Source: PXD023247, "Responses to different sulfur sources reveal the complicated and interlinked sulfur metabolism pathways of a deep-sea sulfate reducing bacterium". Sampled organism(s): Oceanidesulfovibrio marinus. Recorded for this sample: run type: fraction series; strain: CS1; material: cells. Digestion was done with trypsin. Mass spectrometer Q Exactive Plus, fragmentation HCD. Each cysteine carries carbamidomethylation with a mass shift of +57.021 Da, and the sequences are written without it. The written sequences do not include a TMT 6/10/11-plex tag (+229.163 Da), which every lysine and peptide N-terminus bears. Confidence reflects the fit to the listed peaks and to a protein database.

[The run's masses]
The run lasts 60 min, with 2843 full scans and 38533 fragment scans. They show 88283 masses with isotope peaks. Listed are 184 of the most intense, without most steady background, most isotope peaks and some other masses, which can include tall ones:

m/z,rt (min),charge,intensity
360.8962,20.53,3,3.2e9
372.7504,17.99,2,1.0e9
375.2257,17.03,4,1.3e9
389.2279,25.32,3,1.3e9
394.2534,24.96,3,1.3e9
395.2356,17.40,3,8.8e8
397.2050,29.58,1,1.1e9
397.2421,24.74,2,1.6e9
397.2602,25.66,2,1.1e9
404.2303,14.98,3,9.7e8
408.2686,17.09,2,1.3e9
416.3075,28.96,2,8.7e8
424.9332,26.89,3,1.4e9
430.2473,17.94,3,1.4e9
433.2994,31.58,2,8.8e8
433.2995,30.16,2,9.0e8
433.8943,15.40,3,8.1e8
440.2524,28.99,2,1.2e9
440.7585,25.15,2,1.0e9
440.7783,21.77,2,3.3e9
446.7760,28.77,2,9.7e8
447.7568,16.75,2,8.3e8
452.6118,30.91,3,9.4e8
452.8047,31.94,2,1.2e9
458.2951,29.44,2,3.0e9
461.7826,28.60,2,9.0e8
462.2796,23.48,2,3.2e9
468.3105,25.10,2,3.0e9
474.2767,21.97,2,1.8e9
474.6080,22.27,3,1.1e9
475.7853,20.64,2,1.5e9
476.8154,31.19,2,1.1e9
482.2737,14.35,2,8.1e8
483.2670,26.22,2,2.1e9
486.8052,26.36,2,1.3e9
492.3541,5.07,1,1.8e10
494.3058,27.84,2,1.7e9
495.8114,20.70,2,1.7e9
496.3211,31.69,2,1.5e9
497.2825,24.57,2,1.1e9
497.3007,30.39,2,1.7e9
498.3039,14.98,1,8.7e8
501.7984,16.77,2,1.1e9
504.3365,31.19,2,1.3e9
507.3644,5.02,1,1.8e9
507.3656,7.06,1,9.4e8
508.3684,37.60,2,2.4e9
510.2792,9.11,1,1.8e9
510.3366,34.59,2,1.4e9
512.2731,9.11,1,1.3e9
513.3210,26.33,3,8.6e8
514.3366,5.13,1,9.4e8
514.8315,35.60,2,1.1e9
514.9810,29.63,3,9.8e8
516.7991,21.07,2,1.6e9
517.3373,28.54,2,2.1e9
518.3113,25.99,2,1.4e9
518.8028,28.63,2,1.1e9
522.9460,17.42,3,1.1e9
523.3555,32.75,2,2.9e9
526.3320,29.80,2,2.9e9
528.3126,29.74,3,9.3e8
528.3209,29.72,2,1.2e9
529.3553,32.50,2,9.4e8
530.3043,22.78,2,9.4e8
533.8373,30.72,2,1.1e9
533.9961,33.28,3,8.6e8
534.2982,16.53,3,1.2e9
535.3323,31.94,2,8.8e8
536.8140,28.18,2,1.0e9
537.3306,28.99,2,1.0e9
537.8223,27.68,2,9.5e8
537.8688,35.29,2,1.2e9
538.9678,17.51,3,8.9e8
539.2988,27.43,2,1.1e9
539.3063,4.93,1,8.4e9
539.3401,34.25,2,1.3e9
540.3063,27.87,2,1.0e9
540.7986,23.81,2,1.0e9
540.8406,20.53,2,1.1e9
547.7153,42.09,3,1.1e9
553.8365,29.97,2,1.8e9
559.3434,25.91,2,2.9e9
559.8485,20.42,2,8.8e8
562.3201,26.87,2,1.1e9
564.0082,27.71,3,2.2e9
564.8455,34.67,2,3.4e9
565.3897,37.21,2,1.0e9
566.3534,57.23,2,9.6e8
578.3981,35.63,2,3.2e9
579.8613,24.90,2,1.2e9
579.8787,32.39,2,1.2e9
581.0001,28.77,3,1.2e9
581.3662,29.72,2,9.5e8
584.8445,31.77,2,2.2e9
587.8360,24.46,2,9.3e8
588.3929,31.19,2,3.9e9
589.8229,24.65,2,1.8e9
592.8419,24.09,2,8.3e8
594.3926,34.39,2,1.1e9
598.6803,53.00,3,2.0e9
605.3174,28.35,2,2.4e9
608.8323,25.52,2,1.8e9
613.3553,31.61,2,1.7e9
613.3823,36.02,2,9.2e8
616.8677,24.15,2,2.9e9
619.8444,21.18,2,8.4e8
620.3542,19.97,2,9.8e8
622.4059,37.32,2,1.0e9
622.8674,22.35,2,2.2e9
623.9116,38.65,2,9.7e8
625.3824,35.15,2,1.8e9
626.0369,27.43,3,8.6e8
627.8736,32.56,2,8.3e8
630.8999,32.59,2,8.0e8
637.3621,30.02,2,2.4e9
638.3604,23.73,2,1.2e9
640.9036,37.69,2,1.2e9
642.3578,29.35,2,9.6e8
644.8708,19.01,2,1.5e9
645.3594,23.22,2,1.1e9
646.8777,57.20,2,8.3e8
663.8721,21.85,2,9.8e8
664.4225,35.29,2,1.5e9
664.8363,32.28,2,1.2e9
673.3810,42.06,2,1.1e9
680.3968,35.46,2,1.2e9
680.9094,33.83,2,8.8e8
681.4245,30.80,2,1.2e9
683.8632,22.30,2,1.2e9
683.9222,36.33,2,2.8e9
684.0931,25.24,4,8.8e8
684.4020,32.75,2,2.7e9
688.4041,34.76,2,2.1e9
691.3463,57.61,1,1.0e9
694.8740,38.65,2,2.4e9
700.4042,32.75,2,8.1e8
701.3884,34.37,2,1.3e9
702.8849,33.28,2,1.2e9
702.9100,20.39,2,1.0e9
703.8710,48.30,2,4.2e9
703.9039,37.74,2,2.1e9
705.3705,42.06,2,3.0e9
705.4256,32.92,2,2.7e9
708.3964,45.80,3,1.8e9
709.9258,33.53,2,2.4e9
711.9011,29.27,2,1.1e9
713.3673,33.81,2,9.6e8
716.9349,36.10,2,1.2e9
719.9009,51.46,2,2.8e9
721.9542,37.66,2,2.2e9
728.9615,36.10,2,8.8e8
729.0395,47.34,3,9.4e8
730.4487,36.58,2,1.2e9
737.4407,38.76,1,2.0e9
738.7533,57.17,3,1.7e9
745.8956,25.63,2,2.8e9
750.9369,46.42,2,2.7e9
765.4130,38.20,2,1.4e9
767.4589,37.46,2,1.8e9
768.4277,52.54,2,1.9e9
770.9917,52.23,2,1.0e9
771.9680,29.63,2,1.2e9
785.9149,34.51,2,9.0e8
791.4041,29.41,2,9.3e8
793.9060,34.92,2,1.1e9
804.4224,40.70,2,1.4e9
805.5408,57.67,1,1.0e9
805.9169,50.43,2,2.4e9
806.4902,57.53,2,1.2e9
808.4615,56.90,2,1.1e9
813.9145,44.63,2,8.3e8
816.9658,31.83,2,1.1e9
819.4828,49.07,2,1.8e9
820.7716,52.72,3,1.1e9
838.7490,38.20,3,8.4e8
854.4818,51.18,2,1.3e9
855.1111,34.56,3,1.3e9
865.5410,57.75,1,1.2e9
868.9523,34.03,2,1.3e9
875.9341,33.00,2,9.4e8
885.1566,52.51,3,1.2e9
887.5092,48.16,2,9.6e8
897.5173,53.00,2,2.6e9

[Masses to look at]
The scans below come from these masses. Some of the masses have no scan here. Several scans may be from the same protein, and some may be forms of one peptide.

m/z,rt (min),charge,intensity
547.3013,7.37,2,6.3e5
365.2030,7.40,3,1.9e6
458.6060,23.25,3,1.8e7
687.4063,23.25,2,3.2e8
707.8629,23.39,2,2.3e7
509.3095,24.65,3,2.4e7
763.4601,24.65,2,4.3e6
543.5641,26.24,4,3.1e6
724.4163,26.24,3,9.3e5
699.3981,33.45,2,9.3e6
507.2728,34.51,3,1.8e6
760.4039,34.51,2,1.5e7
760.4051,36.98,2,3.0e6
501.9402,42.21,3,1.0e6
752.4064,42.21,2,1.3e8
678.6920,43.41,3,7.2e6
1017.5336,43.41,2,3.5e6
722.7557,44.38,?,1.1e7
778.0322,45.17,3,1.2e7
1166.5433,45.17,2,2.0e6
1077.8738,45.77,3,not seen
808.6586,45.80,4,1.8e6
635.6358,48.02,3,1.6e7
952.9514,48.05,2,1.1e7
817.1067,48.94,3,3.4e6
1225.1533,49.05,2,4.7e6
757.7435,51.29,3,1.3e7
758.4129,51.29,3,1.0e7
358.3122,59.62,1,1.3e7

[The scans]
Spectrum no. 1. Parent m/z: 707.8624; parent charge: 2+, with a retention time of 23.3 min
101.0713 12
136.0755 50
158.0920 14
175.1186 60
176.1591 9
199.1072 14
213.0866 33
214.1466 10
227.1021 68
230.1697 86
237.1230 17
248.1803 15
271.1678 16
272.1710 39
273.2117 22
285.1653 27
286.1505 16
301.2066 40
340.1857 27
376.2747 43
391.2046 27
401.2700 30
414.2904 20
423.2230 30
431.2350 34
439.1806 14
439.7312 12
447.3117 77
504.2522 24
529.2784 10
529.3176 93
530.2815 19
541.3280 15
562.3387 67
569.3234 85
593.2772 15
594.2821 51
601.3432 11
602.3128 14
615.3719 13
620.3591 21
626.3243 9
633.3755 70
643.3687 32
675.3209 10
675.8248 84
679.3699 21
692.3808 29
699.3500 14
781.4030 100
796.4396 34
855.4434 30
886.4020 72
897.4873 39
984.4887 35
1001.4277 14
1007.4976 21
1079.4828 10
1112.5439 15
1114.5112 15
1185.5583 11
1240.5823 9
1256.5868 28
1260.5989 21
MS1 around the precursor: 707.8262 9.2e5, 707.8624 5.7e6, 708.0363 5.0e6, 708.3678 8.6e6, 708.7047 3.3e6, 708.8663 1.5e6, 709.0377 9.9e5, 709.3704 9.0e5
Leading candidate: ALDYYEQQR 99%
Protein: Alanine--tRNA ligase (alaS, A0ABX6NMT4)
Assignments:
mz,ion
101.0713,imm(Q)
136.0755,imm(Y)
158.0920,y1-17
175.1186,y1
230.1697,whole tag
273.2117,a1
285.1653,y2-18
286.1505,y2-17
301.2066,b1
414.2904,b2
431.2350,y3
529.3176,b3
692.3808,b4
699.3500,prec-17^2+
855.4434,b5
886.4020,y6
984.4887,b6
1001.4277,y7
1112.5439,b7
1114.5112,y8

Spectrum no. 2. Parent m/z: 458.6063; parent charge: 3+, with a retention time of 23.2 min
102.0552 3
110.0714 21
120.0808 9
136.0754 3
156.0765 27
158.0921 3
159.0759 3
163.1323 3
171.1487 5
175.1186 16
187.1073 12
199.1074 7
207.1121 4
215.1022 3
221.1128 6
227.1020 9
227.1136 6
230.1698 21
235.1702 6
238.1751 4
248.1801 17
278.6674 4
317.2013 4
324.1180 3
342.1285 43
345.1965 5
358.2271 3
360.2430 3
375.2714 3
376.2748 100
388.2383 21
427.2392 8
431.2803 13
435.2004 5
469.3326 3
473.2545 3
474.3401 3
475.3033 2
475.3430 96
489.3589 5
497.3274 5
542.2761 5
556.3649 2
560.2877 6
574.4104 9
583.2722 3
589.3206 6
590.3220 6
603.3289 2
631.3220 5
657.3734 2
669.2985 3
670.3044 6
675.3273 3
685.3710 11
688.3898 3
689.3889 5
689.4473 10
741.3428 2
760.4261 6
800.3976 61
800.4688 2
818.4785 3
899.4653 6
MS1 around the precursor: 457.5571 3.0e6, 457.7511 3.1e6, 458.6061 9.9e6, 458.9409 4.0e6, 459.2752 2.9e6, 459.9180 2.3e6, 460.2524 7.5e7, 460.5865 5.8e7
Leading candidate: SAAPEDVVK 99%
Protein: Alanine--tRNA ligase (alaS, A0ABX6NMT4)
Assignments:
mz,ion
102.0552,imm(E)
187.1073,int. DV-28
199.1074,int. PE-28
215.1022,int. DV
227.1020,int. PE
230.1698,whole tag
238.1751,y2^2+
317.2013,b1
324.1180,int. PED-18
342.1285,int. PED
360.2430,a2
376.2748,y1
388.2383,b2
431.2803,a3
475.3430,y2
574.4104,y3
657.3734,a5
685.3710,b5
800.3976,b6
800.4688,y5-18
818.4785,y5
899.4653,b7
Probably mixed in: GGESAASFMER [z=3] - y1 175.1186, y3 435.2004, b3 473.2545, b4 560.2877, b5 631.3220, y5 669.2985

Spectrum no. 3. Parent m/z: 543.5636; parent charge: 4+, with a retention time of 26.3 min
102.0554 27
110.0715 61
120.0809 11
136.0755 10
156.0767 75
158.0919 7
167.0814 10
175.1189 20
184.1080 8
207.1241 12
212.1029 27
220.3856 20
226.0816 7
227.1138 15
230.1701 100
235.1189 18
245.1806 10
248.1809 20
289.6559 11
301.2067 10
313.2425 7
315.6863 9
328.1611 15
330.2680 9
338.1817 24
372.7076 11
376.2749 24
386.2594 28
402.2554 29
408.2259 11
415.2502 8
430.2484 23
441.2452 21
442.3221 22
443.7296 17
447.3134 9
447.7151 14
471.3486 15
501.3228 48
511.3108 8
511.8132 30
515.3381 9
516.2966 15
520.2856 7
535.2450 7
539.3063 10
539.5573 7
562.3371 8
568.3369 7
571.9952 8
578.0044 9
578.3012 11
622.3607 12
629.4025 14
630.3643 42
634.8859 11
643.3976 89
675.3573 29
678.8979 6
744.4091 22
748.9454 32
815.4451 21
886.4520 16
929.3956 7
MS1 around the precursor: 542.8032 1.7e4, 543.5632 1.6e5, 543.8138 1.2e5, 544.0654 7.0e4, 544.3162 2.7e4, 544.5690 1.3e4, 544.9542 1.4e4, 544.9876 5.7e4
Leading candidate: ATVENALKPNPHLTAH 99%
Protein: Alanine--tRNA ligase (alaS, A0ABX6NMT4)
Assignments:
mz,ion
102.0554,imm(E)
110.0715,imm(H)
156.0767,y1
184.1080,int. PN-28
207.1241,int. PH-28
212.1029,int. PN
227.1138,y2
230.1701,whole tag
235.1189,int. PH
289.6559,y5^2+
301.2067,b1
328.1611,y3
338.1817,y6^2+
402.2554,b2
441.2452,y4
443.7296,y8^2+
471.3486,int. LK
501.3228,b3
520.2856,int. PHLTA
539.3063,prec-17^4+
539.5573,prec-17^4+ 13C
578.3012,y5
622.3607,y9^2+
630.3643,b4
634.8859,b8-17^2+
643.3976,b8^2+
675.3573,y6
678.8979,y10^2+
744.4091,b5
748.9454,b10^2+
815.4451,b6
886.4520,y8

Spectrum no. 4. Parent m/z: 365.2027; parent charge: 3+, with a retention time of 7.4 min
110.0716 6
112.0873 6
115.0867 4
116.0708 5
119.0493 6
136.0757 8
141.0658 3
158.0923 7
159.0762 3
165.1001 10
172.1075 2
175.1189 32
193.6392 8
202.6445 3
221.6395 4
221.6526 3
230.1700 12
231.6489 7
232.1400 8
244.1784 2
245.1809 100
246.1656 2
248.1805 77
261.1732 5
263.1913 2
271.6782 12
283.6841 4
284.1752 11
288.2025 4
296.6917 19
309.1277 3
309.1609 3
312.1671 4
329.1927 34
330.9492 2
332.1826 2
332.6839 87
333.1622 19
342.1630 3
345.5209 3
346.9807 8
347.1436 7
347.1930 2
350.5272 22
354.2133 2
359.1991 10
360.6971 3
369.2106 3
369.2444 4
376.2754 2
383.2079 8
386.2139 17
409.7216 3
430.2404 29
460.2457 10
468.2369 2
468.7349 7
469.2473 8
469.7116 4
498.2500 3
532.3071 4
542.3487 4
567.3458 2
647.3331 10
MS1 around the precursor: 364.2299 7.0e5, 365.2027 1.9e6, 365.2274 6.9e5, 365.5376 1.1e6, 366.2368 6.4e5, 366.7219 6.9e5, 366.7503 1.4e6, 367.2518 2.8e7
Leading candidate: RYDTPGR 99%
Protein: NADH-quinone oxidoreductase subunit C (E8L03_14950, A0ABX6NKK3)
Assignments:
mz,ion
112.0873,imm(R-17)
136.0757,imm(Y)
158.0923,y1-17
165.1001,y3^2+
175.1189,y1
193.6392,b1^2+
230.1700,whole tag
232.1400,y2
312.1671,y3-17
329.1927,y3
332.6839,b3^2+
359.1991,prec-18^3+
383.2079,b4^2+
430.2404,y4
460.2457,b6^2+
532.3071,b2-17
647.3331,b3-17

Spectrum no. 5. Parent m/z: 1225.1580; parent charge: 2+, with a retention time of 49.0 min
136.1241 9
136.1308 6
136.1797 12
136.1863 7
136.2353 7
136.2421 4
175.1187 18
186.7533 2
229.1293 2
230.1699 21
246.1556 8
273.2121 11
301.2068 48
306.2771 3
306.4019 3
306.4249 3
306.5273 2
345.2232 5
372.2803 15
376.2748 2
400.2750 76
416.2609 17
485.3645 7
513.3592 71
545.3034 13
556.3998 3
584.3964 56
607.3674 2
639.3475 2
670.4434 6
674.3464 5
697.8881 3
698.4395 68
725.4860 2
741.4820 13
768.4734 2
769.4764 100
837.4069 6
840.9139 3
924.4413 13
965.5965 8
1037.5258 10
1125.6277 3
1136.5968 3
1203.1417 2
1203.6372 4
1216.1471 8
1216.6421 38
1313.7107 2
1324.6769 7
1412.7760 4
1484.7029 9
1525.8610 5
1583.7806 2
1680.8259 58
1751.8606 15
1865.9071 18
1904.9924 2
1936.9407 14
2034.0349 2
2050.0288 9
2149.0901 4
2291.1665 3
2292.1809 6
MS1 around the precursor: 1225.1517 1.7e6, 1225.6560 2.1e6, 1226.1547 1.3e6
Leading candidate: AVLANAPVCTSVLSYEEAVAR 99%
Protein: Alanine--tRNA ligase (alaS, A0ABX6NMT4)
Assignments:
mz,ion
175.1187,y1
229.1293,y2-17
230.1699,whole tag
246.1556,y2
273.2121,a1
301.2068,b1
345.2232,y3
372.2803,a2
400.2750,b2
416.2609,y4
485.3645,a3
513.3592,b3
545.3034,y5
556.3998,a4
584.3964,b4
670.4434,a5
674.3464,y6
698.4395,b5
741.4820,a6
769.4764,b6
837.4069,y7
840.9139,y15^2+
924.4413,y8
965.5965,b8
1037.5258,y9
1125.6277,b9
1136.5968,y10
1216.1471,prec-18^2+
1216.6421,prec-17^2+
1313.7107,b11
1324.6769,y12
1412.7760,b12
1484.7029,y13
1525.8610,b13
1583.7806,y14
1680.8259,y15
1751.8606,y16
1865.9071,y17
1904.9924,b16
1936.9407,y18
2034.0349,b17
2050.0288,y19
2149.0901,y20

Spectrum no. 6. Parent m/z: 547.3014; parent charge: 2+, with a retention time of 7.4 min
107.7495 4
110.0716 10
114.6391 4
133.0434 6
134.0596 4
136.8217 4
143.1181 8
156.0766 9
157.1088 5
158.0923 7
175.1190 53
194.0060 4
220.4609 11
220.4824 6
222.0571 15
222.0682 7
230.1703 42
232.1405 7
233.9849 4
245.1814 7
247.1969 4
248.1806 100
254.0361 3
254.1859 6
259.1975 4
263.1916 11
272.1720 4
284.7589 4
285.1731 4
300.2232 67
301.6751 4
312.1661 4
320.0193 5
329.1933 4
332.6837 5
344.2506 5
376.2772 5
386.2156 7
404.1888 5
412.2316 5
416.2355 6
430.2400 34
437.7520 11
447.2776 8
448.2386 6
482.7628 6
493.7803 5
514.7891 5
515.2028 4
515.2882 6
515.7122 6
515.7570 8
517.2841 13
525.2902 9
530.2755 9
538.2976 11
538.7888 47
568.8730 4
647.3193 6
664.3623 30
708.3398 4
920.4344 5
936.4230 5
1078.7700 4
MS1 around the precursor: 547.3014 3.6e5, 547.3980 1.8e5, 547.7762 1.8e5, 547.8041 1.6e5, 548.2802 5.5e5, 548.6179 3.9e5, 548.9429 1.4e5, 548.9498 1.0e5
The same neutral mass as scan 4, at another charge and at about the same time. The peaks in common include scan 4's y1, y2, y3 and y4.
Leading candidate: RYDTPGR 95%
Protein: NADH-quinone oxidoreductase subunit C (E8L03_14950, A0ABX6NKK3)
Assignments:
mz,ion
157.1088,y1-18
158.0923,y1-17
175.1190,y1
230.1703,whole tag
232.1405,y2
312.1661,y3-17
329.1933,y3
412.2316,y4-18
430.2400,y4
538.2976,prec-18^2+
538.7888,prec-17^2+
664.3623,b3

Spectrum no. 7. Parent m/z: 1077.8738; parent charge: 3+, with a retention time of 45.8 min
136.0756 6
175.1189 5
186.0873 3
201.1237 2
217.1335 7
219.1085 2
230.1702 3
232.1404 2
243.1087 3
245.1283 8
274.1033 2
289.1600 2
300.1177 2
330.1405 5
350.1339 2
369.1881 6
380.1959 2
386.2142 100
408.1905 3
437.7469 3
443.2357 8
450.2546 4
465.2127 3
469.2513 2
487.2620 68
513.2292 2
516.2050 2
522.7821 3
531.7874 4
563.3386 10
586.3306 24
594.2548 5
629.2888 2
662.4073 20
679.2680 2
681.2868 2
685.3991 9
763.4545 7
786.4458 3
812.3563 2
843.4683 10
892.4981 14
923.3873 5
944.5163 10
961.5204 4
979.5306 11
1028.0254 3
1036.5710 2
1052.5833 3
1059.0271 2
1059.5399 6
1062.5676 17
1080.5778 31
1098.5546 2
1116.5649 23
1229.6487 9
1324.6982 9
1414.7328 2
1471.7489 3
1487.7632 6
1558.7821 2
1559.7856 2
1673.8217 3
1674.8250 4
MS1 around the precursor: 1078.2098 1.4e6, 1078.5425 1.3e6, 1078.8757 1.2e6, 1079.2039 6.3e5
Leading candidate: GYLVTESTPFYGESGGQLGDTGTVVTPGGR 99%
Protein: Alanine--tRNA ligase (alaS, A0ABX6NMT4)
Assignments:
mz,ion
136.0756,imm(Y)
175.1189,y1
186.0873,int. GQ
201.1237,int. VT
217.1335,int. PF-28
230.1702,whole tag
232.1404,y2
243.1087,int. GGQ
245.1283,int. PF
274.1033,int. GES
289.1600,y3
330.1405,int. SGGQ
350.1339,int. YGE
369.1881,y4-17
386.2142,y4
408.1905,int. PFY
450.2546,b2
465.2127,int. PFYG
469.2513,y5-18
487.2620,y5
563.3386,b3
586.3306,y6
594.2548,int. PFYGE
662.4073,b4
681.2868,int. PFYGES
685.3991,y7
763.4545,b5
786.4458,y8
843.4683,y9
892.4981,b6
944.5163,y10
961.5204,b7-18
979.5306,b7
1052.5833,a8
1059.5399,y11
1062.5676,b8-18
1080.5778,b8
1098.5546,y12-18
1116.5649,y12
1229.6487,y13
1324.6982,b10
1414.7328,y15
1471.7489,y16
1487.7632,b11
1558.7821,y17
1559.7856,y17 13C
1673.8217,b13
1674.8250,b13 13C

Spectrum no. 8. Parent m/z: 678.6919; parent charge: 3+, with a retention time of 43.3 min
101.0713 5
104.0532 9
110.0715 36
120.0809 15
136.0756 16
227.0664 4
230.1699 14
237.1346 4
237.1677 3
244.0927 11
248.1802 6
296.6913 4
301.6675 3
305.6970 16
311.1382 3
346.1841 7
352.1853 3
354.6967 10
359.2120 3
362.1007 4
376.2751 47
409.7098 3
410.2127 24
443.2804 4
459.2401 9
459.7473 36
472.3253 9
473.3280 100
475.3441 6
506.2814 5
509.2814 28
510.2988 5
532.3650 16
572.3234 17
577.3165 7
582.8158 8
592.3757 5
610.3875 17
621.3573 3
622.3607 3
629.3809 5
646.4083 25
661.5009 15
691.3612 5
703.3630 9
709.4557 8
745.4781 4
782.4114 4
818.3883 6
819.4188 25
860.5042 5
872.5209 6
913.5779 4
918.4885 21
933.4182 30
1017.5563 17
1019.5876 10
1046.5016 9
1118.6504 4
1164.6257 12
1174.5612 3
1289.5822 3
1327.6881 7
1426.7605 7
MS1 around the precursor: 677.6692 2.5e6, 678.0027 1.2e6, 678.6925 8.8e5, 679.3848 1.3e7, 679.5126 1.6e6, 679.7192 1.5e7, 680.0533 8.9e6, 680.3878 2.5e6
Leading candidate: GGDIMDDLQDVNGVK 99%
Protein: Alanine--tRNA ligase (alaS, A0ABX6NMT4)
Assignments:
mz,ion
101.0713,imm(Q)
104.0532,imm(M)
230.1699,whole tag
362.1007,int. MDD
376.2751,y1
459.2401,b3
475.3441,y2
532.3650,y3
572.3234,b4
629.3809,y4-17
646.4083,y4
703.3630,b5
745.4781,y5
818.3883,b6
860.5042,y6
933.4182,b7
1046.5016,b8
1174.5612,b9
1289.5822,b10
Probably mixed in: EFANQVVFYVHPK [z=3] - y2 473.3280, b2 506.2814, b3 577.3165, y3 610.3875, b4 691.3612, y4 709.4557, b5 819.4188, y5 872.5209, b6 918.4885, b7 1017.5563, y6 1019.5876, y7 1118.6504, b8 1164.6257, b9 1327.6881, b10 1426.7605

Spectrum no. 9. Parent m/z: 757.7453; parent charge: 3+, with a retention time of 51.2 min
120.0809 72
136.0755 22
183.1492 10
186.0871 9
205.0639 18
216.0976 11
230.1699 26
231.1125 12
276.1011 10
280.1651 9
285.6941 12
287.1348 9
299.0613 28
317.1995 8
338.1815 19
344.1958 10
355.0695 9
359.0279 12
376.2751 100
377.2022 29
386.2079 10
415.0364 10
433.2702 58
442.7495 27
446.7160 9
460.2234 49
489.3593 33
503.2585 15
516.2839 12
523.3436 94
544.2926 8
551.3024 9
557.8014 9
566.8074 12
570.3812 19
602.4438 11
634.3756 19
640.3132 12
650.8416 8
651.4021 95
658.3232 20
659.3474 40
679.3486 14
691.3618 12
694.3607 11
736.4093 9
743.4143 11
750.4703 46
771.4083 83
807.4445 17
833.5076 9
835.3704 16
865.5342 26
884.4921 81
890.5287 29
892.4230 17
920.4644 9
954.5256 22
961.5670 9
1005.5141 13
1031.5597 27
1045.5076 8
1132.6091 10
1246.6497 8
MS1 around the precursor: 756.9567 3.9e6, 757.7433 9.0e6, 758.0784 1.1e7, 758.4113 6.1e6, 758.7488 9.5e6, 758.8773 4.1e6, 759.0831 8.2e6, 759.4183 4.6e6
Leading candidate: DDPTLLFTNAGM[Oxidation]VQFK 99%
Protein: Alanine--tRNA ligase (alaS, A0ABX6NMT4)
Assignments:
mz,ion
120.0809,imm(F)
186.0871,int. NA
205.0639,int. GM[Oxidation]
216.0976,int. TN
230.1699,whole tag
276.1011,int. AGM[Oxidation]
287.1348,int. TNA
317.1995,a1
376.2751,y1
460.2234,b2
523.3436,y2
634.3756,y3-17
640.3132,b4-18
651.4021,y3
658.3232,b4
694.3607,y10^2+
736.4093,prec-64^3+
743.4143,a5
750.4703,y4
771.4083,b5
807.4445,y12^2+
833.5076,y5-64
884.4921,b6
890.5287,y6-64
954.5256,y6
961.5670,y7-64
1031.5597,b7
1132.6091,b8
1246.6497,b9

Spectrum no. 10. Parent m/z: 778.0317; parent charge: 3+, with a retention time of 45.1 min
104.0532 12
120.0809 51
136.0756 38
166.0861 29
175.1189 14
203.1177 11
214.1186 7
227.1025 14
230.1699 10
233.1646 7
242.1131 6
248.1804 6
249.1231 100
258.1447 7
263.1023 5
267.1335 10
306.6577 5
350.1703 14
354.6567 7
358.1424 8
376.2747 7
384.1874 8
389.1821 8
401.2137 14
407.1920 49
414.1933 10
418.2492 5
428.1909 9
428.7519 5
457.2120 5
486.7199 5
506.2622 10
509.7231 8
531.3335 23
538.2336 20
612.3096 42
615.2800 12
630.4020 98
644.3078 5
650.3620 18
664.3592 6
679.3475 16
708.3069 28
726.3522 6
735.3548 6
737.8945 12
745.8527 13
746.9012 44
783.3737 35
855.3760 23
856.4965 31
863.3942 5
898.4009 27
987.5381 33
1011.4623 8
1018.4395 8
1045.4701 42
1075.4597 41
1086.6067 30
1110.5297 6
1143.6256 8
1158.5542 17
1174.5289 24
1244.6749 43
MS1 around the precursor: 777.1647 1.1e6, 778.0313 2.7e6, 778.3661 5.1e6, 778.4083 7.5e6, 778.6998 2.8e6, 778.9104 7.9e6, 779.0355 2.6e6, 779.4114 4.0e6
Leading candidate: ESM[Oxidation]DFYGVIFDGNPNPER 99%
Protein: NADH-quinone oxidoreductase subunit C (E8L03_14950, A0ABX6NKK3)
Assignments:
mz,ion
104.0532,imm(M)
120.0809,imm(F)
136.0756,imm(Y)
175.1189,y1
227.1025,int. PE
230.1699,whole tag
263.1023,int. DF
306.6577,y5^2+
384.1874,y3-17
401.2137,y3
418.2492,a2
612.3096,y5
644.3078,b4-64
708.3069,b4
726.3522,y6
783.3737,y7
855.3760,b5
898.4009,y8
1011.4623,b7-64
1018.4395,b6
1045.4701,y9
1075.4597,b7
1110.5297,b8-64
1158.5542,y10
1174.5289,b8

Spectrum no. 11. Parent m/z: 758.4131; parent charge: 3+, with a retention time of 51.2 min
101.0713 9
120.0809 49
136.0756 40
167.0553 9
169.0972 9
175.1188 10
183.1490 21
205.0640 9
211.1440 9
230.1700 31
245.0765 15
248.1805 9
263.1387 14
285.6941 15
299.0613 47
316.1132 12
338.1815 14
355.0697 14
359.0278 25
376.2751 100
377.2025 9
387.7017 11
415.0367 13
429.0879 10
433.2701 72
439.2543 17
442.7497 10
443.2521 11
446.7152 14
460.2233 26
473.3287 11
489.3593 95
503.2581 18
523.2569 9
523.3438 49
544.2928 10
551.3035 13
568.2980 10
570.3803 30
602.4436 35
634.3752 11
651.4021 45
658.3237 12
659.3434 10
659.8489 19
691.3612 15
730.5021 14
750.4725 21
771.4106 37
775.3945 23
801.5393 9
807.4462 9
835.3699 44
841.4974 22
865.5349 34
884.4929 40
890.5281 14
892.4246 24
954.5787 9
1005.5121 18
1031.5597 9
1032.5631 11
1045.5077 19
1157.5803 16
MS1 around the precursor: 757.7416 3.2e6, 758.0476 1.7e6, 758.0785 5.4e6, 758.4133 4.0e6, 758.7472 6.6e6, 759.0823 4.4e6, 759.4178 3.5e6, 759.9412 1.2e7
Leading candidate: DDPTLLFTNAGM[Oxidation]VQFK isolated at M+2 99%
Protein: Alanine--tRNA ligase (alaS, A0ABX6NMT4)
Assignments:
mz,ion
101.0713,imm(Q)
120.0809,imm(F)
230.1700,whole tag
376.2751,y1
460.2233,b2
523.3438,y2
634.3752,y3-17
651.4021,y3
658.3237,b4
750.4725,y4
771.4106,b5
807.4462,y12^2+
884.4929,b6
890.5281,y6-64
1031.5597,b7
1032.5631,b7 13C

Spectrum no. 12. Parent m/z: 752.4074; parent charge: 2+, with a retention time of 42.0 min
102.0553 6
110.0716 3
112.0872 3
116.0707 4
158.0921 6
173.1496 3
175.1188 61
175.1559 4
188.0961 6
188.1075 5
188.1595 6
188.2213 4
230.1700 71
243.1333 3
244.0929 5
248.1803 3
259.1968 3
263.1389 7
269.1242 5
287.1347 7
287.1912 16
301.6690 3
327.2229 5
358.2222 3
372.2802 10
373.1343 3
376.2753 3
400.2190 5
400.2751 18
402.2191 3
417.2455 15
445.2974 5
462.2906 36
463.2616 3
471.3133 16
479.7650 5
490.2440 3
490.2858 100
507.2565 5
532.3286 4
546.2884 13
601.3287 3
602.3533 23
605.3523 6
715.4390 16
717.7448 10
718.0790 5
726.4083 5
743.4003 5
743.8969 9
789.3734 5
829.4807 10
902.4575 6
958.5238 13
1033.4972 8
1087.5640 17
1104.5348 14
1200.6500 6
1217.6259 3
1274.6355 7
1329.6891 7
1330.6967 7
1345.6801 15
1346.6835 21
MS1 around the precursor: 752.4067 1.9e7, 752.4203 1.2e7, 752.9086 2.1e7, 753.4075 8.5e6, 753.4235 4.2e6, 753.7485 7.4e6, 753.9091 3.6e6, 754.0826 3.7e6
Leading candidate: GLAMLNEELER 99%
Protein: Alanine--tRNA ligase (alaS, A0ABX6NMT4)
Assignments:
mz,ion
102.0553,imm(E)
112.0872,imm(R-17)
158.0921,y1-17
175.1188,y1
230.1700,whole tag
243.1333,int. EL
244.0929,int. NE
259.1968,a1
287.1347,y2-17
287.1912,b1
372.2802,a2
373.1343,int. NEE
400.2190,y3-17
400.2751,b2
417.2455,y3
471.3133,b3
546.2884,y4
602.3533,b4
715.4390,b5
743.4003,prec-18^2+
743.8969,prec-17^2+
789.3734,y6
829.4807,b6
902.4575,y7
958.5238,b7
1033.4972,y8
1087.5640,b8
1104.5348,y9
1200.6500,b9
1217.6259,y10
1329.6891,b10
1330.6967,b10 13C

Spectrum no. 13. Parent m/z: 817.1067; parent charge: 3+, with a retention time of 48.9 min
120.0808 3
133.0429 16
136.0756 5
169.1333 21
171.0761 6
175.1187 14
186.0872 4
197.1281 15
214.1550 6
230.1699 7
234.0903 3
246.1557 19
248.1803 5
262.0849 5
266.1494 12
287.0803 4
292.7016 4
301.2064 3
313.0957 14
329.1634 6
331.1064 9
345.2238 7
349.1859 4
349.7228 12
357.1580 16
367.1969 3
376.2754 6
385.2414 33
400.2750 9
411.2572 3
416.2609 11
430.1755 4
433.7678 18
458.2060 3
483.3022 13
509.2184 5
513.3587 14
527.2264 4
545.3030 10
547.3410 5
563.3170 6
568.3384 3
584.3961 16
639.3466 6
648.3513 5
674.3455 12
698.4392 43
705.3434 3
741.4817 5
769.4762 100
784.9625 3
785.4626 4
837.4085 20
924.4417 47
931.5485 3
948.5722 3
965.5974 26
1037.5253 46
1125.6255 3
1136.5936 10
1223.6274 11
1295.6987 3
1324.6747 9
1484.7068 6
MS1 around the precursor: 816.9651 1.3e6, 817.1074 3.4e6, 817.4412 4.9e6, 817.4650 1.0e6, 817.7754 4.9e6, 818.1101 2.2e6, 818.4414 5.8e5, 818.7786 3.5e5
The same neutral mass as scan 5, at another charge and at about the same time. Recurring here: that scan's y5, y6, y7, y8, y9, y10, y12 and y13.
Leading candidate: AVLANAPVCTSVLSYEEAVAR 99%
Protein: Alanine--tRNA ligase (alaS, A0ABX6NMT4)
Assignments:
mz,ion
133.0429,imm(C(cam))
136.0756,imm(Y)
169.1333,int. PV-28
175.1187,y1
186.0872,int. AN
197.1281,int. PV
230.1699,whole tag
234.0903,int. CT-28
246.1557,y2
262.0849,int. CT
301.2064,b1
329.1634,y6-17^2+
345.2238,y3
357.1580,int. PVC
400.2750,b2
416.2609,y4
458.2060,int. PVCT
513.3587,b3
545.3030,y5
584.3961,b4
674.3455,y6
698.4392,b5
741.4817,a6
769.4762,b6
837.4085,y7
924.4417,y8
948.5722,b8-17
965.5974,b8
1037.5253,y9
1125.6255,b9
1136.5936,y10
1223.6274,y11
1295.6987,b11-18
1324.6747,y12
1484.7068,y13

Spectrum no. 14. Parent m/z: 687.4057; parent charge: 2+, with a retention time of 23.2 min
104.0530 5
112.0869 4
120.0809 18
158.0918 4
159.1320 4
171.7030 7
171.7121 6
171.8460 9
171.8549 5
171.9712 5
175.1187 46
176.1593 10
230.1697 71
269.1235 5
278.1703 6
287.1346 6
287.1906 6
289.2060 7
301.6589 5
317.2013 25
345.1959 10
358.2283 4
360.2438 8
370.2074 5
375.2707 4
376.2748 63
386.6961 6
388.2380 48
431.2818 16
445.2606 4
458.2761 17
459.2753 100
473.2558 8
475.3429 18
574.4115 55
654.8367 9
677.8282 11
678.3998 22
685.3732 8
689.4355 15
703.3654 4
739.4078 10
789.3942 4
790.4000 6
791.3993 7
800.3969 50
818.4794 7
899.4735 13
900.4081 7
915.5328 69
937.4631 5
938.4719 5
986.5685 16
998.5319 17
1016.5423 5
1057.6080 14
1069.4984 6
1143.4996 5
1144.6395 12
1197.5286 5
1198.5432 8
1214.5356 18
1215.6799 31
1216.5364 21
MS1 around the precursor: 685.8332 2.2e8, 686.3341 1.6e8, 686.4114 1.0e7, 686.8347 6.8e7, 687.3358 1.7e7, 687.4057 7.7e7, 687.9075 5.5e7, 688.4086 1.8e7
Same neutral mass as scan 2, at another charge and at about the same time. Recurring here: that scan's b2, b5, b6, b7, y1, y2, y3 and y5.
Leading candidate: SAAPEDVVK 99%
Protein: Alanine--tRNA ligase (alaS, A0ABX6NMT4)
Assignments:
mz,ion
230.1697,whole tag
289.2060,a1
317.2013,b1
360.2438,a2
376.2748,y1
388.2380,b2
431.2818,a3
459.2753,b3
475.3429,y2
574.4115,y3
678.3998,prec-18^2+
685.3732,b5
689.4355,y4
800.3969,b6
818.4794,y5
899.4735,b7
915.5328,y6
986.5685,y7
998.5319,b8
1057.6080,y8

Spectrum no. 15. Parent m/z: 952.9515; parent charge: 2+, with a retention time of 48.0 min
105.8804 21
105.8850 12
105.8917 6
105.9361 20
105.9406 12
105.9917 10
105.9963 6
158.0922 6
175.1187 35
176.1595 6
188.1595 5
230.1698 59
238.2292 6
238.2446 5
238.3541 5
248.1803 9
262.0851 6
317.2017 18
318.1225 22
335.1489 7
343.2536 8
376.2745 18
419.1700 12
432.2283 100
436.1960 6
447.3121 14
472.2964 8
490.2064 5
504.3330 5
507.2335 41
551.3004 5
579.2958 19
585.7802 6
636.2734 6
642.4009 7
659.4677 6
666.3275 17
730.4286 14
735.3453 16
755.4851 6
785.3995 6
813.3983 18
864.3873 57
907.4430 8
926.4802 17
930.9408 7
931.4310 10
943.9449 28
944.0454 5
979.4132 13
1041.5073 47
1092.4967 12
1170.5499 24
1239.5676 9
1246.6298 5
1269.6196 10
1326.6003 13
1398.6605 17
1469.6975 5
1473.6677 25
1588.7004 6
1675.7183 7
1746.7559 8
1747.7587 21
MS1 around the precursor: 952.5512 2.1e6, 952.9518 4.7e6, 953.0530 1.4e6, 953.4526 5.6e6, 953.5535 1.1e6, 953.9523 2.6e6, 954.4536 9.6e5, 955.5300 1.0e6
Leading candidate: SDFSFLDEVEATCR 99%
Protein: NADH-quinone oxidoreductase subunit C (E8L03_14950, A0ABX6NKK3)
Assignments:
mz,ion
158.0922,y1-17
175.1187,y1
230.1698,whole tag
262.0851,int. TC
317.2017,b1
318.1225,y2-17
335.1489,y2
419.1700,y3-17
432.2283,b2
436.1960,y3
490.2064,y8^2+
507.2335,y4
551.3004,a3
579.2958,b3
636.2734,y5
666.3275,b4
735.3453,y6
785.3995,a5
813.3983,b5
864.3873,y7
926.4802,b6
943.9449,prec-18^2+
979.4132,y8
1041.5073,b7
1092.4967,y9
1170.5499,b8
1239.5676,y10
1269.6196,b9
1326.6003,y11
1398.6605,b10
1469.6975,b11
1473.6677,y12
1588.7004,y13

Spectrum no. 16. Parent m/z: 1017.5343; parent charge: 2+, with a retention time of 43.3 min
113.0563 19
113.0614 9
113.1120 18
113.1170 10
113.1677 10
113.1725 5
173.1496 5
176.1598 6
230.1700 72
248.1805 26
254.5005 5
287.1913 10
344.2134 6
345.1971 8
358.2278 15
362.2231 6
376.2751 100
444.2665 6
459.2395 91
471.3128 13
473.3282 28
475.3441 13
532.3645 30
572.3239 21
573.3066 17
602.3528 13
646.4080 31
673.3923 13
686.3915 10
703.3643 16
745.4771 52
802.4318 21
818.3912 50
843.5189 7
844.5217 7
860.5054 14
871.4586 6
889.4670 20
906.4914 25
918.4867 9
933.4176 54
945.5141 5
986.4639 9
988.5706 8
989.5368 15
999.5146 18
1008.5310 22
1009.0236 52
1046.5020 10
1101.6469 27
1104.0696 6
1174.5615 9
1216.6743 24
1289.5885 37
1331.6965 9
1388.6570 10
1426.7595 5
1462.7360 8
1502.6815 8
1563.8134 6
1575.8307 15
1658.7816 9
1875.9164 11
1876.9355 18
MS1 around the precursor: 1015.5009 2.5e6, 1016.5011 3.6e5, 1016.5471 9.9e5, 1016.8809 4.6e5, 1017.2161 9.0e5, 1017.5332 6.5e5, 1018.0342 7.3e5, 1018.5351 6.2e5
Same neutral mass as scan 8, at another charge and at about the same time. The peaks in common include that scan's b9, b10, y1, y2, y3, y4, y5 and y6.
Leading candidate: GGDIMDDLQDVNGVK 99%
Protein: Alanine--tRNA ligase (alaS, A0ABX6NMT4)
Assignments:
mz,ion
230.1700,whole tag
287.1913,b1
344.2134,b2
376.2751,y1
459.2395,b3
475.3441,y2
532.3645,y3
572.3239,b4
646.4080,y4
703.3643,b5
745.4771,y5
818.3912,b6
860.5054,y6
933.4176,b7
988.5706,y7
1008.5310,prec-18^2+
1009.0236,prec-17^2+
1046.5020,b8
1101.6469,y8
1174.5615,b9
1216.6743,y9
1289.5885,b10
1331.6965,y10
1388.6570,b11
1462.7360,y11
1575.8307,y12
1658.7816,b14

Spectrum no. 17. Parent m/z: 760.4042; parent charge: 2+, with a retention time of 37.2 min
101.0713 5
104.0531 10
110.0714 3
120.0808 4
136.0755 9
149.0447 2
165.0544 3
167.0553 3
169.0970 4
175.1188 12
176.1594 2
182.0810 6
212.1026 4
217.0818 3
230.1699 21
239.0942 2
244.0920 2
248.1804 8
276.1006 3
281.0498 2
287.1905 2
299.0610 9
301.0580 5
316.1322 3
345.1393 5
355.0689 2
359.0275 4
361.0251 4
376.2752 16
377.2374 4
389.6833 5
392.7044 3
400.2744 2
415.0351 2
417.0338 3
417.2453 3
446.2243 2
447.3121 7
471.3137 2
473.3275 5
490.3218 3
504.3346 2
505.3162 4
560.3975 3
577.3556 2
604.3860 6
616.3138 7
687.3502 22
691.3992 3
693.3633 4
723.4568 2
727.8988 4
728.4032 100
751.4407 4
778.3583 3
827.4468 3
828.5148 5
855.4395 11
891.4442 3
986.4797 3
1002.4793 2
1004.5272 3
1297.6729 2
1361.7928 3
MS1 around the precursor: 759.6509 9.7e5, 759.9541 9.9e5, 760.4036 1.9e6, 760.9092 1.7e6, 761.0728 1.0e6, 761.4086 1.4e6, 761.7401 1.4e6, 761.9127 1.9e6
Relative to scan 12, this peptide measures about 15.99 Da heavier. The peaks in common include scan 12's b1, b2, b3, y1 and y3.
Leading candidate: GLAM[Oxidation]LNEELER 90%
Protein: Alanine--tRNA ligase (alaS, A0ABX6NMT4)
Assignments:
mz,ion
104.0531,imm(M)
175.1188,y1
230.1699,whole tag
287.1905,b1
400.2744,b2
417.2453,y3
471.3137,b3
728.4032,prec-64^2+

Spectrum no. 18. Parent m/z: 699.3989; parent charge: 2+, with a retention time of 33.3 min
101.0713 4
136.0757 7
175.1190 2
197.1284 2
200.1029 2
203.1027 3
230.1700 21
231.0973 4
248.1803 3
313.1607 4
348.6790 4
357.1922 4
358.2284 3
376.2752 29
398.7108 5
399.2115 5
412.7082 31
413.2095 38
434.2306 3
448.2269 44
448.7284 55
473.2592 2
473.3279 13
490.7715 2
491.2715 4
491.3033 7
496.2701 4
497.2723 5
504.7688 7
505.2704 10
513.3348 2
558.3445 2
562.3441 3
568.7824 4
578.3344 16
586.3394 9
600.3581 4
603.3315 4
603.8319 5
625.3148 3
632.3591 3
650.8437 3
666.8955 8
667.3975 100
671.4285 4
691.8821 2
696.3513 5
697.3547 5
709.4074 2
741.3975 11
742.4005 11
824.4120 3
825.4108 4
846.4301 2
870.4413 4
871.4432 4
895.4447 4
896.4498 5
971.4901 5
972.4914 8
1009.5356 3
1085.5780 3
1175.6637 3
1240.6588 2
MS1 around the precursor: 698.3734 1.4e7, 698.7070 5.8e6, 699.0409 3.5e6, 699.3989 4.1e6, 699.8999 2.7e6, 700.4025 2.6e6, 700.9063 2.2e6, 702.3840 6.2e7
Leading candidate: GAM[Oxidation]ALFGEK 90%
Protein: Alanine--tRNA ligase (alaS, A0ABX6NMT4)
Assignments:
mz,ion
230.1700,whole tag
358.2284,b2
376.2752,y1
562.3441,y3
667.3975,prec-64^2+
709.4074,y4
Probably mixed in: EHEAQALLTEYSDK [z=3] - y2 491.3033, b2 496.2701, y3 578.3344, b3 625.3148, b4 696.3513, y4 741.3975, b5 824.4120, y5 870.4413, b6 895.4447, y6 971.4901

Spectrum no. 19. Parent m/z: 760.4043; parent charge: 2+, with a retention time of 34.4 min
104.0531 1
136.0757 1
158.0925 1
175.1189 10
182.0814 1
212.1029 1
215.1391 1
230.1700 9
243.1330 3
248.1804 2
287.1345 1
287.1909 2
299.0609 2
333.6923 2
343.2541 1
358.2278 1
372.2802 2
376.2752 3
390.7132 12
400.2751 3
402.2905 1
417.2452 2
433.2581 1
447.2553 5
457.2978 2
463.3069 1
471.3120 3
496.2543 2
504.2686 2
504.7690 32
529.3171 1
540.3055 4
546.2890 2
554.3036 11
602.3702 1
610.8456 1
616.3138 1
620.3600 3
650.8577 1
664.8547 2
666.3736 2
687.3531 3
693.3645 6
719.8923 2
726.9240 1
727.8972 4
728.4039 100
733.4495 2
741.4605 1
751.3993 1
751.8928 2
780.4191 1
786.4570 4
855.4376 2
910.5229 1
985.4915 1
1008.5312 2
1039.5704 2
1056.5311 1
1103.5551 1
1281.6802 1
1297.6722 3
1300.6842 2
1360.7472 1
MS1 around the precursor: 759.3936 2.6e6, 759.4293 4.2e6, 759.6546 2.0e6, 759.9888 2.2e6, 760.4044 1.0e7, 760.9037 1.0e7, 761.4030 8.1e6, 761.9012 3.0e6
Same precursor as scan 17, but 3 min earlier. Shared peaks include that scan's b1, b2, b3, y1 and y3.
Leading candidate: GLAM[Oxidation]LNEELER 90%
Protein: Alanine--tRNA ligase (alaS, A0ABX6NMT4)
Assignments:
mz,ion
104.0531,imm(M)
158.0925,y1-17
175.1189,y1
230.1700,whole tag
287.1345,y2-17
287.1909,b1
372.2802,a2
400.2751,b2
417.2452,y3
471.3120,b3
546.2890,y4
728.4039,prec-64^2+
751.3993,prec-18^2+
751.8928,prec-17^2+
910.5229,b7-64
985.4915,y8-64
1056.5311,y9-64
1103.5551,b8
1281.6802,b10-64

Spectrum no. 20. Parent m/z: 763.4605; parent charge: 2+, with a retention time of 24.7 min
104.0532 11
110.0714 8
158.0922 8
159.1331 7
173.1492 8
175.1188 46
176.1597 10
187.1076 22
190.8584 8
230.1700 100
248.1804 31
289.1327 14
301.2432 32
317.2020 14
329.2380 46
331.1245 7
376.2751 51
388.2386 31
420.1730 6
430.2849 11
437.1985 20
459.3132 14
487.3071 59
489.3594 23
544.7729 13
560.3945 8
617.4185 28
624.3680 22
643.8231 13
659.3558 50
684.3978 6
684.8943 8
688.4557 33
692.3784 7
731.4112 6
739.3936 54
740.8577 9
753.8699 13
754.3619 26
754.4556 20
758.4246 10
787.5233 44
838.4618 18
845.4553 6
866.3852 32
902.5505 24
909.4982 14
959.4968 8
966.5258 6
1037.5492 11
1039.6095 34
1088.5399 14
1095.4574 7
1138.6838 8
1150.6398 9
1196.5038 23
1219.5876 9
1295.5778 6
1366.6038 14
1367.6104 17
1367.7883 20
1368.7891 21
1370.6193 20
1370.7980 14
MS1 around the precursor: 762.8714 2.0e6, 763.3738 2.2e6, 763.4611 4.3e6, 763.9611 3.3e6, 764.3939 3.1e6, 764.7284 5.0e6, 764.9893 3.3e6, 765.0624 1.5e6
Leading candidate: SAVHDVAGALK 99%
Protein: Alanine--tRNA ligase (alaS, A0ABX6NMT4)
Assignments:
mz,ion
110.0714,imm(H)
230.1700,whole tag
317.2020,b1
376.2751,y1
388.2386,b2
459.3132,a3
487.3071,b3
489.3594,y2
560.3945,y3
617.4185,y4
624.3680,b4
688.4557,y5
739.3936,b5
754.4556,prec-18^2+
787.5233,y6
838.4618,b6
902.5505,y7
909.4982,b7
966.5258,b8
1037.5492,b9
1039.6095,y8
1138.6838,y9
1150.6398,b10
Probably mixed in: VTNDVSNEMMR [z=2] - y1 175.1188, b2 430.2849, y3 437.1985, b4 659.3558, b5 758.4246, b6 845.4553, y7 866.3852, b7 959.4968, b8 1088.5399, y9 1095.4574, y10 1196.5038, b9 1219.5876

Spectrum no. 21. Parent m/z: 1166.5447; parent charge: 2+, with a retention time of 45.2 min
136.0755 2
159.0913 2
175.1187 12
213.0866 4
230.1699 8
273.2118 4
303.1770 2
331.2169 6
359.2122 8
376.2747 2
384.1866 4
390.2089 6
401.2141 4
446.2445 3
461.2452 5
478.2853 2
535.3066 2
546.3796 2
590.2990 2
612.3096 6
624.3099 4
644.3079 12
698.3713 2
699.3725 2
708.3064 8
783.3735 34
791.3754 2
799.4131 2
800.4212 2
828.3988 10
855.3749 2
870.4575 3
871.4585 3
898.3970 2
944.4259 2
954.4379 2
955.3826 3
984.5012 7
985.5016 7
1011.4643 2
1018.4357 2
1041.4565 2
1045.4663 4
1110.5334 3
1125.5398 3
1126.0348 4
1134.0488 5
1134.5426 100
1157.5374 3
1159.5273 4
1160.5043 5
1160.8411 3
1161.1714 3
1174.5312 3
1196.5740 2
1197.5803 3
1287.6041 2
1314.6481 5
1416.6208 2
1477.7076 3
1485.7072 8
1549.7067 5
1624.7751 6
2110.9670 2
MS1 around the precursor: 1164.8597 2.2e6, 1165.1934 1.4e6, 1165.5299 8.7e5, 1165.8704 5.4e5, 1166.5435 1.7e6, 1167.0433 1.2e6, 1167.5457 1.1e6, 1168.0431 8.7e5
The same neutral mass as scan 10, at another charge and at about the same time. The peaks in common include scan 10's b6, b8, y1, y3, y5, y7, y8 and y9.
Leading candidate: ESM[Oxidation]DFYGVIFDGNPNPER 99%
Protein: NADH-quinone oxidoreductase subunit C (E8L03_14950, A0ABX6NKK3)
Assignments:
mz,ion
136.0755,imm(Y)
175.1187,y1
230.1699,whole tag
331.2169,a1
359.2122,b1
384.1866,y3-17
401.2141,y3
446.2445,b2
612.3096,y5
644.3079,b4-64
708.3064,b4
783.3735,y7
791.3754,b5-64
855.3749,b5
898.3970,y8
954.4379,b6-64
1011.4643,b7-64
1018.4357,b6
1045.4663,y9
1110.5334,b8-64
1134.5426,prec-64^2+
1157.5374,prec-18^2+
1174.5312,b8
1287.6041,b9
1314.6481,y12
1477.7076,y13
1485.7072,b11-64
1549.7067,b11
1624.7751,y14

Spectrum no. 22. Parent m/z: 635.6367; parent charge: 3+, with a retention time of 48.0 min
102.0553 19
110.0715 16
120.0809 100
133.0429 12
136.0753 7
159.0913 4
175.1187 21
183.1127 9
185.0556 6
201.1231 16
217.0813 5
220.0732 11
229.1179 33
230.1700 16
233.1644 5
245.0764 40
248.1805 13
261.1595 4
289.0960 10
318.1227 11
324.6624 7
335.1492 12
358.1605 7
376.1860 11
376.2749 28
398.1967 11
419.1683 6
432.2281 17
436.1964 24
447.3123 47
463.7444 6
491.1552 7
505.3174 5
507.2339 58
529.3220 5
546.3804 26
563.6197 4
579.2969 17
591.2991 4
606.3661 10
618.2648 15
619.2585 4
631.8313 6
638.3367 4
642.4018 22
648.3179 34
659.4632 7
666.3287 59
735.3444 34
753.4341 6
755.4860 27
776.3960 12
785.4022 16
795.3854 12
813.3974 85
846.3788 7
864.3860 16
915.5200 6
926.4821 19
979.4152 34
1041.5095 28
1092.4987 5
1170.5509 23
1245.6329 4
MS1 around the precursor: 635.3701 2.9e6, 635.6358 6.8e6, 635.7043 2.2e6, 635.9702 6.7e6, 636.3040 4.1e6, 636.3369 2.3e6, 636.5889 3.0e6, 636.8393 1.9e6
Same neutral mass as scan 15, in a different charge state and at about the same time. Recurring here: that scan's y1, y2, y3, y4, y6, y7, y8 and y9.
Leading candidate: SDFSFLDEVEATCR 99%
Protein: NADH-quinone oxidoreductase subunit C (E8L03_14950, A0ABX6NKK3)
Assignments:
mz,ion
102.0553,imm(E)
120.0809,imm(F)
133.0429,imm(C(cam))
175.1187,y1
201.1231,int. LD-28
217.0813,int. DE-28
229.1179,int. LD
230.1700,whole tag
233.1644,int. FL-28
245.0764,int. DE
261.1595,int. FL
318.1227,y2-17
335.1492,y2
358.1605,int. LDE
376.1860,int. FLD
419.1683,y3-17
432.2281,b2
436.1964,y3
507.2339,y4
579.2969,b3
618.2648,y5-18
638.3367,a4
648.3179,b4-18
666.3287,b4
735.3444,y6
785.4022,a5
795.3854,b5-18
813.3974,b5
846.3788,y7-18
864.3860,y7
926.4821,b6
979.4152,y8
1041.5095,b7
1092.4987,y9
1170.5509,b8
Probably mixed in: LEGIICQSDLVAK [z=3] - y1 376.2749, y2 447.3123, y3 546.3804, b4 642.4018, y4 659.4632, b5 755.4860, b6 915.5200, b9 1245.6329

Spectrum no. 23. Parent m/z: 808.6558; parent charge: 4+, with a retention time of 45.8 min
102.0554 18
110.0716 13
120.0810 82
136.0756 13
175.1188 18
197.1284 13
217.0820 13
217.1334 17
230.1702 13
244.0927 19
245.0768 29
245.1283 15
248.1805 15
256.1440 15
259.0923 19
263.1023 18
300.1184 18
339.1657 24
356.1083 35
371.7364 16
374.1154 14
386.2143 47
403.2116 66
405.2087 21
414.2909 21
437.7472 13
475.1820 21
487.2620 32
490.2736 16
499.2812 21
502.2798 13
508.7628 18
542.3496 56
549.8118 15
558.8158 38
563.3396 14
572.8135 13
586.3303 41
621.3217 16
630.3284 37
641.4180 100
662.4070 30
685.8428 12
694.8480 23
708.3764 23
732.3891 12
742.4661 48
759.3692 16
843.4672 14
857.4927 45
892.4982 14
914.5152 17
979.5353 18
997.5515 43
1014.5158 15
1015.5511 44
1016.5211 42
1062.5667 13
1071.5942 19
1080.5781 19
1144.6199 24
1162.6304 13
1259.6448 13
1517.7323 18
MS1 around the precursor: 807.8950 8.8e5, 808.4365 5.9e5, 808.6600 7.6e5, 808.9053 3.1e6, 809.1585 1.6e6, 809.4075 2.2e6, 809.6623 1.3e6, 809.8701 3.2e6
Same neutral mass as scan 7, in a different charge state and at about the same time. The peaks in common include scan 7's b6, b7, b8, y1, y4, y5, y6 and y9.
Leading candidate: GYLVTESTPFYGESGGQLGDTGTVVTPGGR 90%
Protein: Alanine--tRNA ligase (alaS, A0ABX6NMT4)
Assignments:
mz,ion
102.0554,imm(E)
120.0810,imm(F)
136.0756,imm(Y)
175.1188,y1
230.1702,whole tag
386.2143,y4
487.2620,y5
563.3396,b3
586.3303,y6
662.4070,b4
843.4672,y9
892.4982,b6
979.5353,b7
1062.5667,b8-18
1080.5781,b8

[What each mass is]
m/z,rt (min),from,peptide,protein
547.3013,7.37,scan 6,RYDTPGR,NADH-quinone oxidoreductase subunit C (A0ABX6NKK3)
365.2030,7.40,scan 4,RYDTPGR,NADH-quinone oxidoreductase subunit C (A0ABX6NKK3)
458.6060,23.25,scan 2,SAAPEDVVK,alaS
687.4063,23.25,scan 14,SAAPEDVVK,alaS
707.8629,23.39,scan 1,ALDYYEQQR,alaS
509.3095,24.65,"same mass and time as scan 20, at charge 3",SAVHDVAGALK,alaS
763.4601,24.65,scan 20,SAVHDVAGALK,alaS
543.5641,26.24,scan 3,ATVENALKPNPHLTAH,alaS
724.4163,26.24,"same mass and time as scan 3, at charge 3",ATVENALKPNPHLTAH,alaS
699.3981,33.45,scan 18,GAM[Oxidation]ALFGEK,alaS
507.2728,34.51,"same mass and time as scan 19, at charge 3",GLAM[Oxidation]LNEELER,alaS
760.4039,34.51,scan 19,GLAM[Oxidation]LNEELER,alaS
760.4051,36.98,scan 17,GLAM[Oxidation]LNEELER,alaS
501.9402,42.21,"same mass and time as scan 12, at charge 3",GLAMLNEELER,alaS
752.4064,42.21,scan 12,GLAMLNEELER,alaS
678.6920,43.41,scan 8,GGDIMDDLQDVNGVK,alaS
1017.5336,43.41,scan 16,GGDIMDDLQDVNGVK,alaS
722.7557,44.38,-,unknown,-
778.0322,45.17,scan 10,ESM[Oxidation]DFYGVIFDGNPNPER,NADH-quinone oxidoreductase subunit C (A0ABX6NKK3)
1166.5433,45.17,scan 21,ESM[Oxidation]DFYGVIFDGNPNPER,NADH-quinone oxidoreductase subunit C (A0ABX6NKK3)
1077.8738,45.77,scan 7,GYLVTESTPFYGESGGQLGDTGTVVTPGGR,alaS
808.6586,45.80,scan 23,GYLVTESTPFYGESGGQLGDTGTVVTPGGR,alaS
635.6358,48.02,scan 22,SDFSFLDEVEATCR,NADH-quinone oxidoreductase subunit C (A0ABX6NKK3)
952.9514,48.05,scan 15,SDFSFLDEVEATCR,NADH-quinone oxidoreductase subunit C (A0ABX6NKK3)
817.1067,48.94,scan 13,AVLANAPVCTSVLSYEEAVAR,alaS
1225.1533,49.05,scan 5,AVLANAPVCTSVLSYEEAVAR,alaS
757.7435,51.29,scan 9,DDPTLLFTNAGM[Oxidation]VQFK,alaS
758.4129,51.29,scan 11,DDPTLLFTNAGM[Oxidation]VQFK isolated at M+2,alaS
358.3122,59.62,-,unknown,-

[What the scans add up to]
- Scans 1, 2, 3, 5, 7, 8, 9, 11, 12, 13, 14, 16, 17, 18, 19, 20 and 23: 10 peptides of Alanine--tRNA ligase (alaS, A0ABX6NMT4). These scans cover residues 34-49, 371-381, 497-542, 628-657, 712-731, 734-742 and 770-784 of its 885 residues.
- Scans 4, 6, 10, 15, 21 and 22: 3 peptides of NADH-quinone oxidoreductase subunit C (E8L03_14950, A0ABX6NKK3). These scans cover residues 55-68, 123-129 and 159-176 of its 265 residues.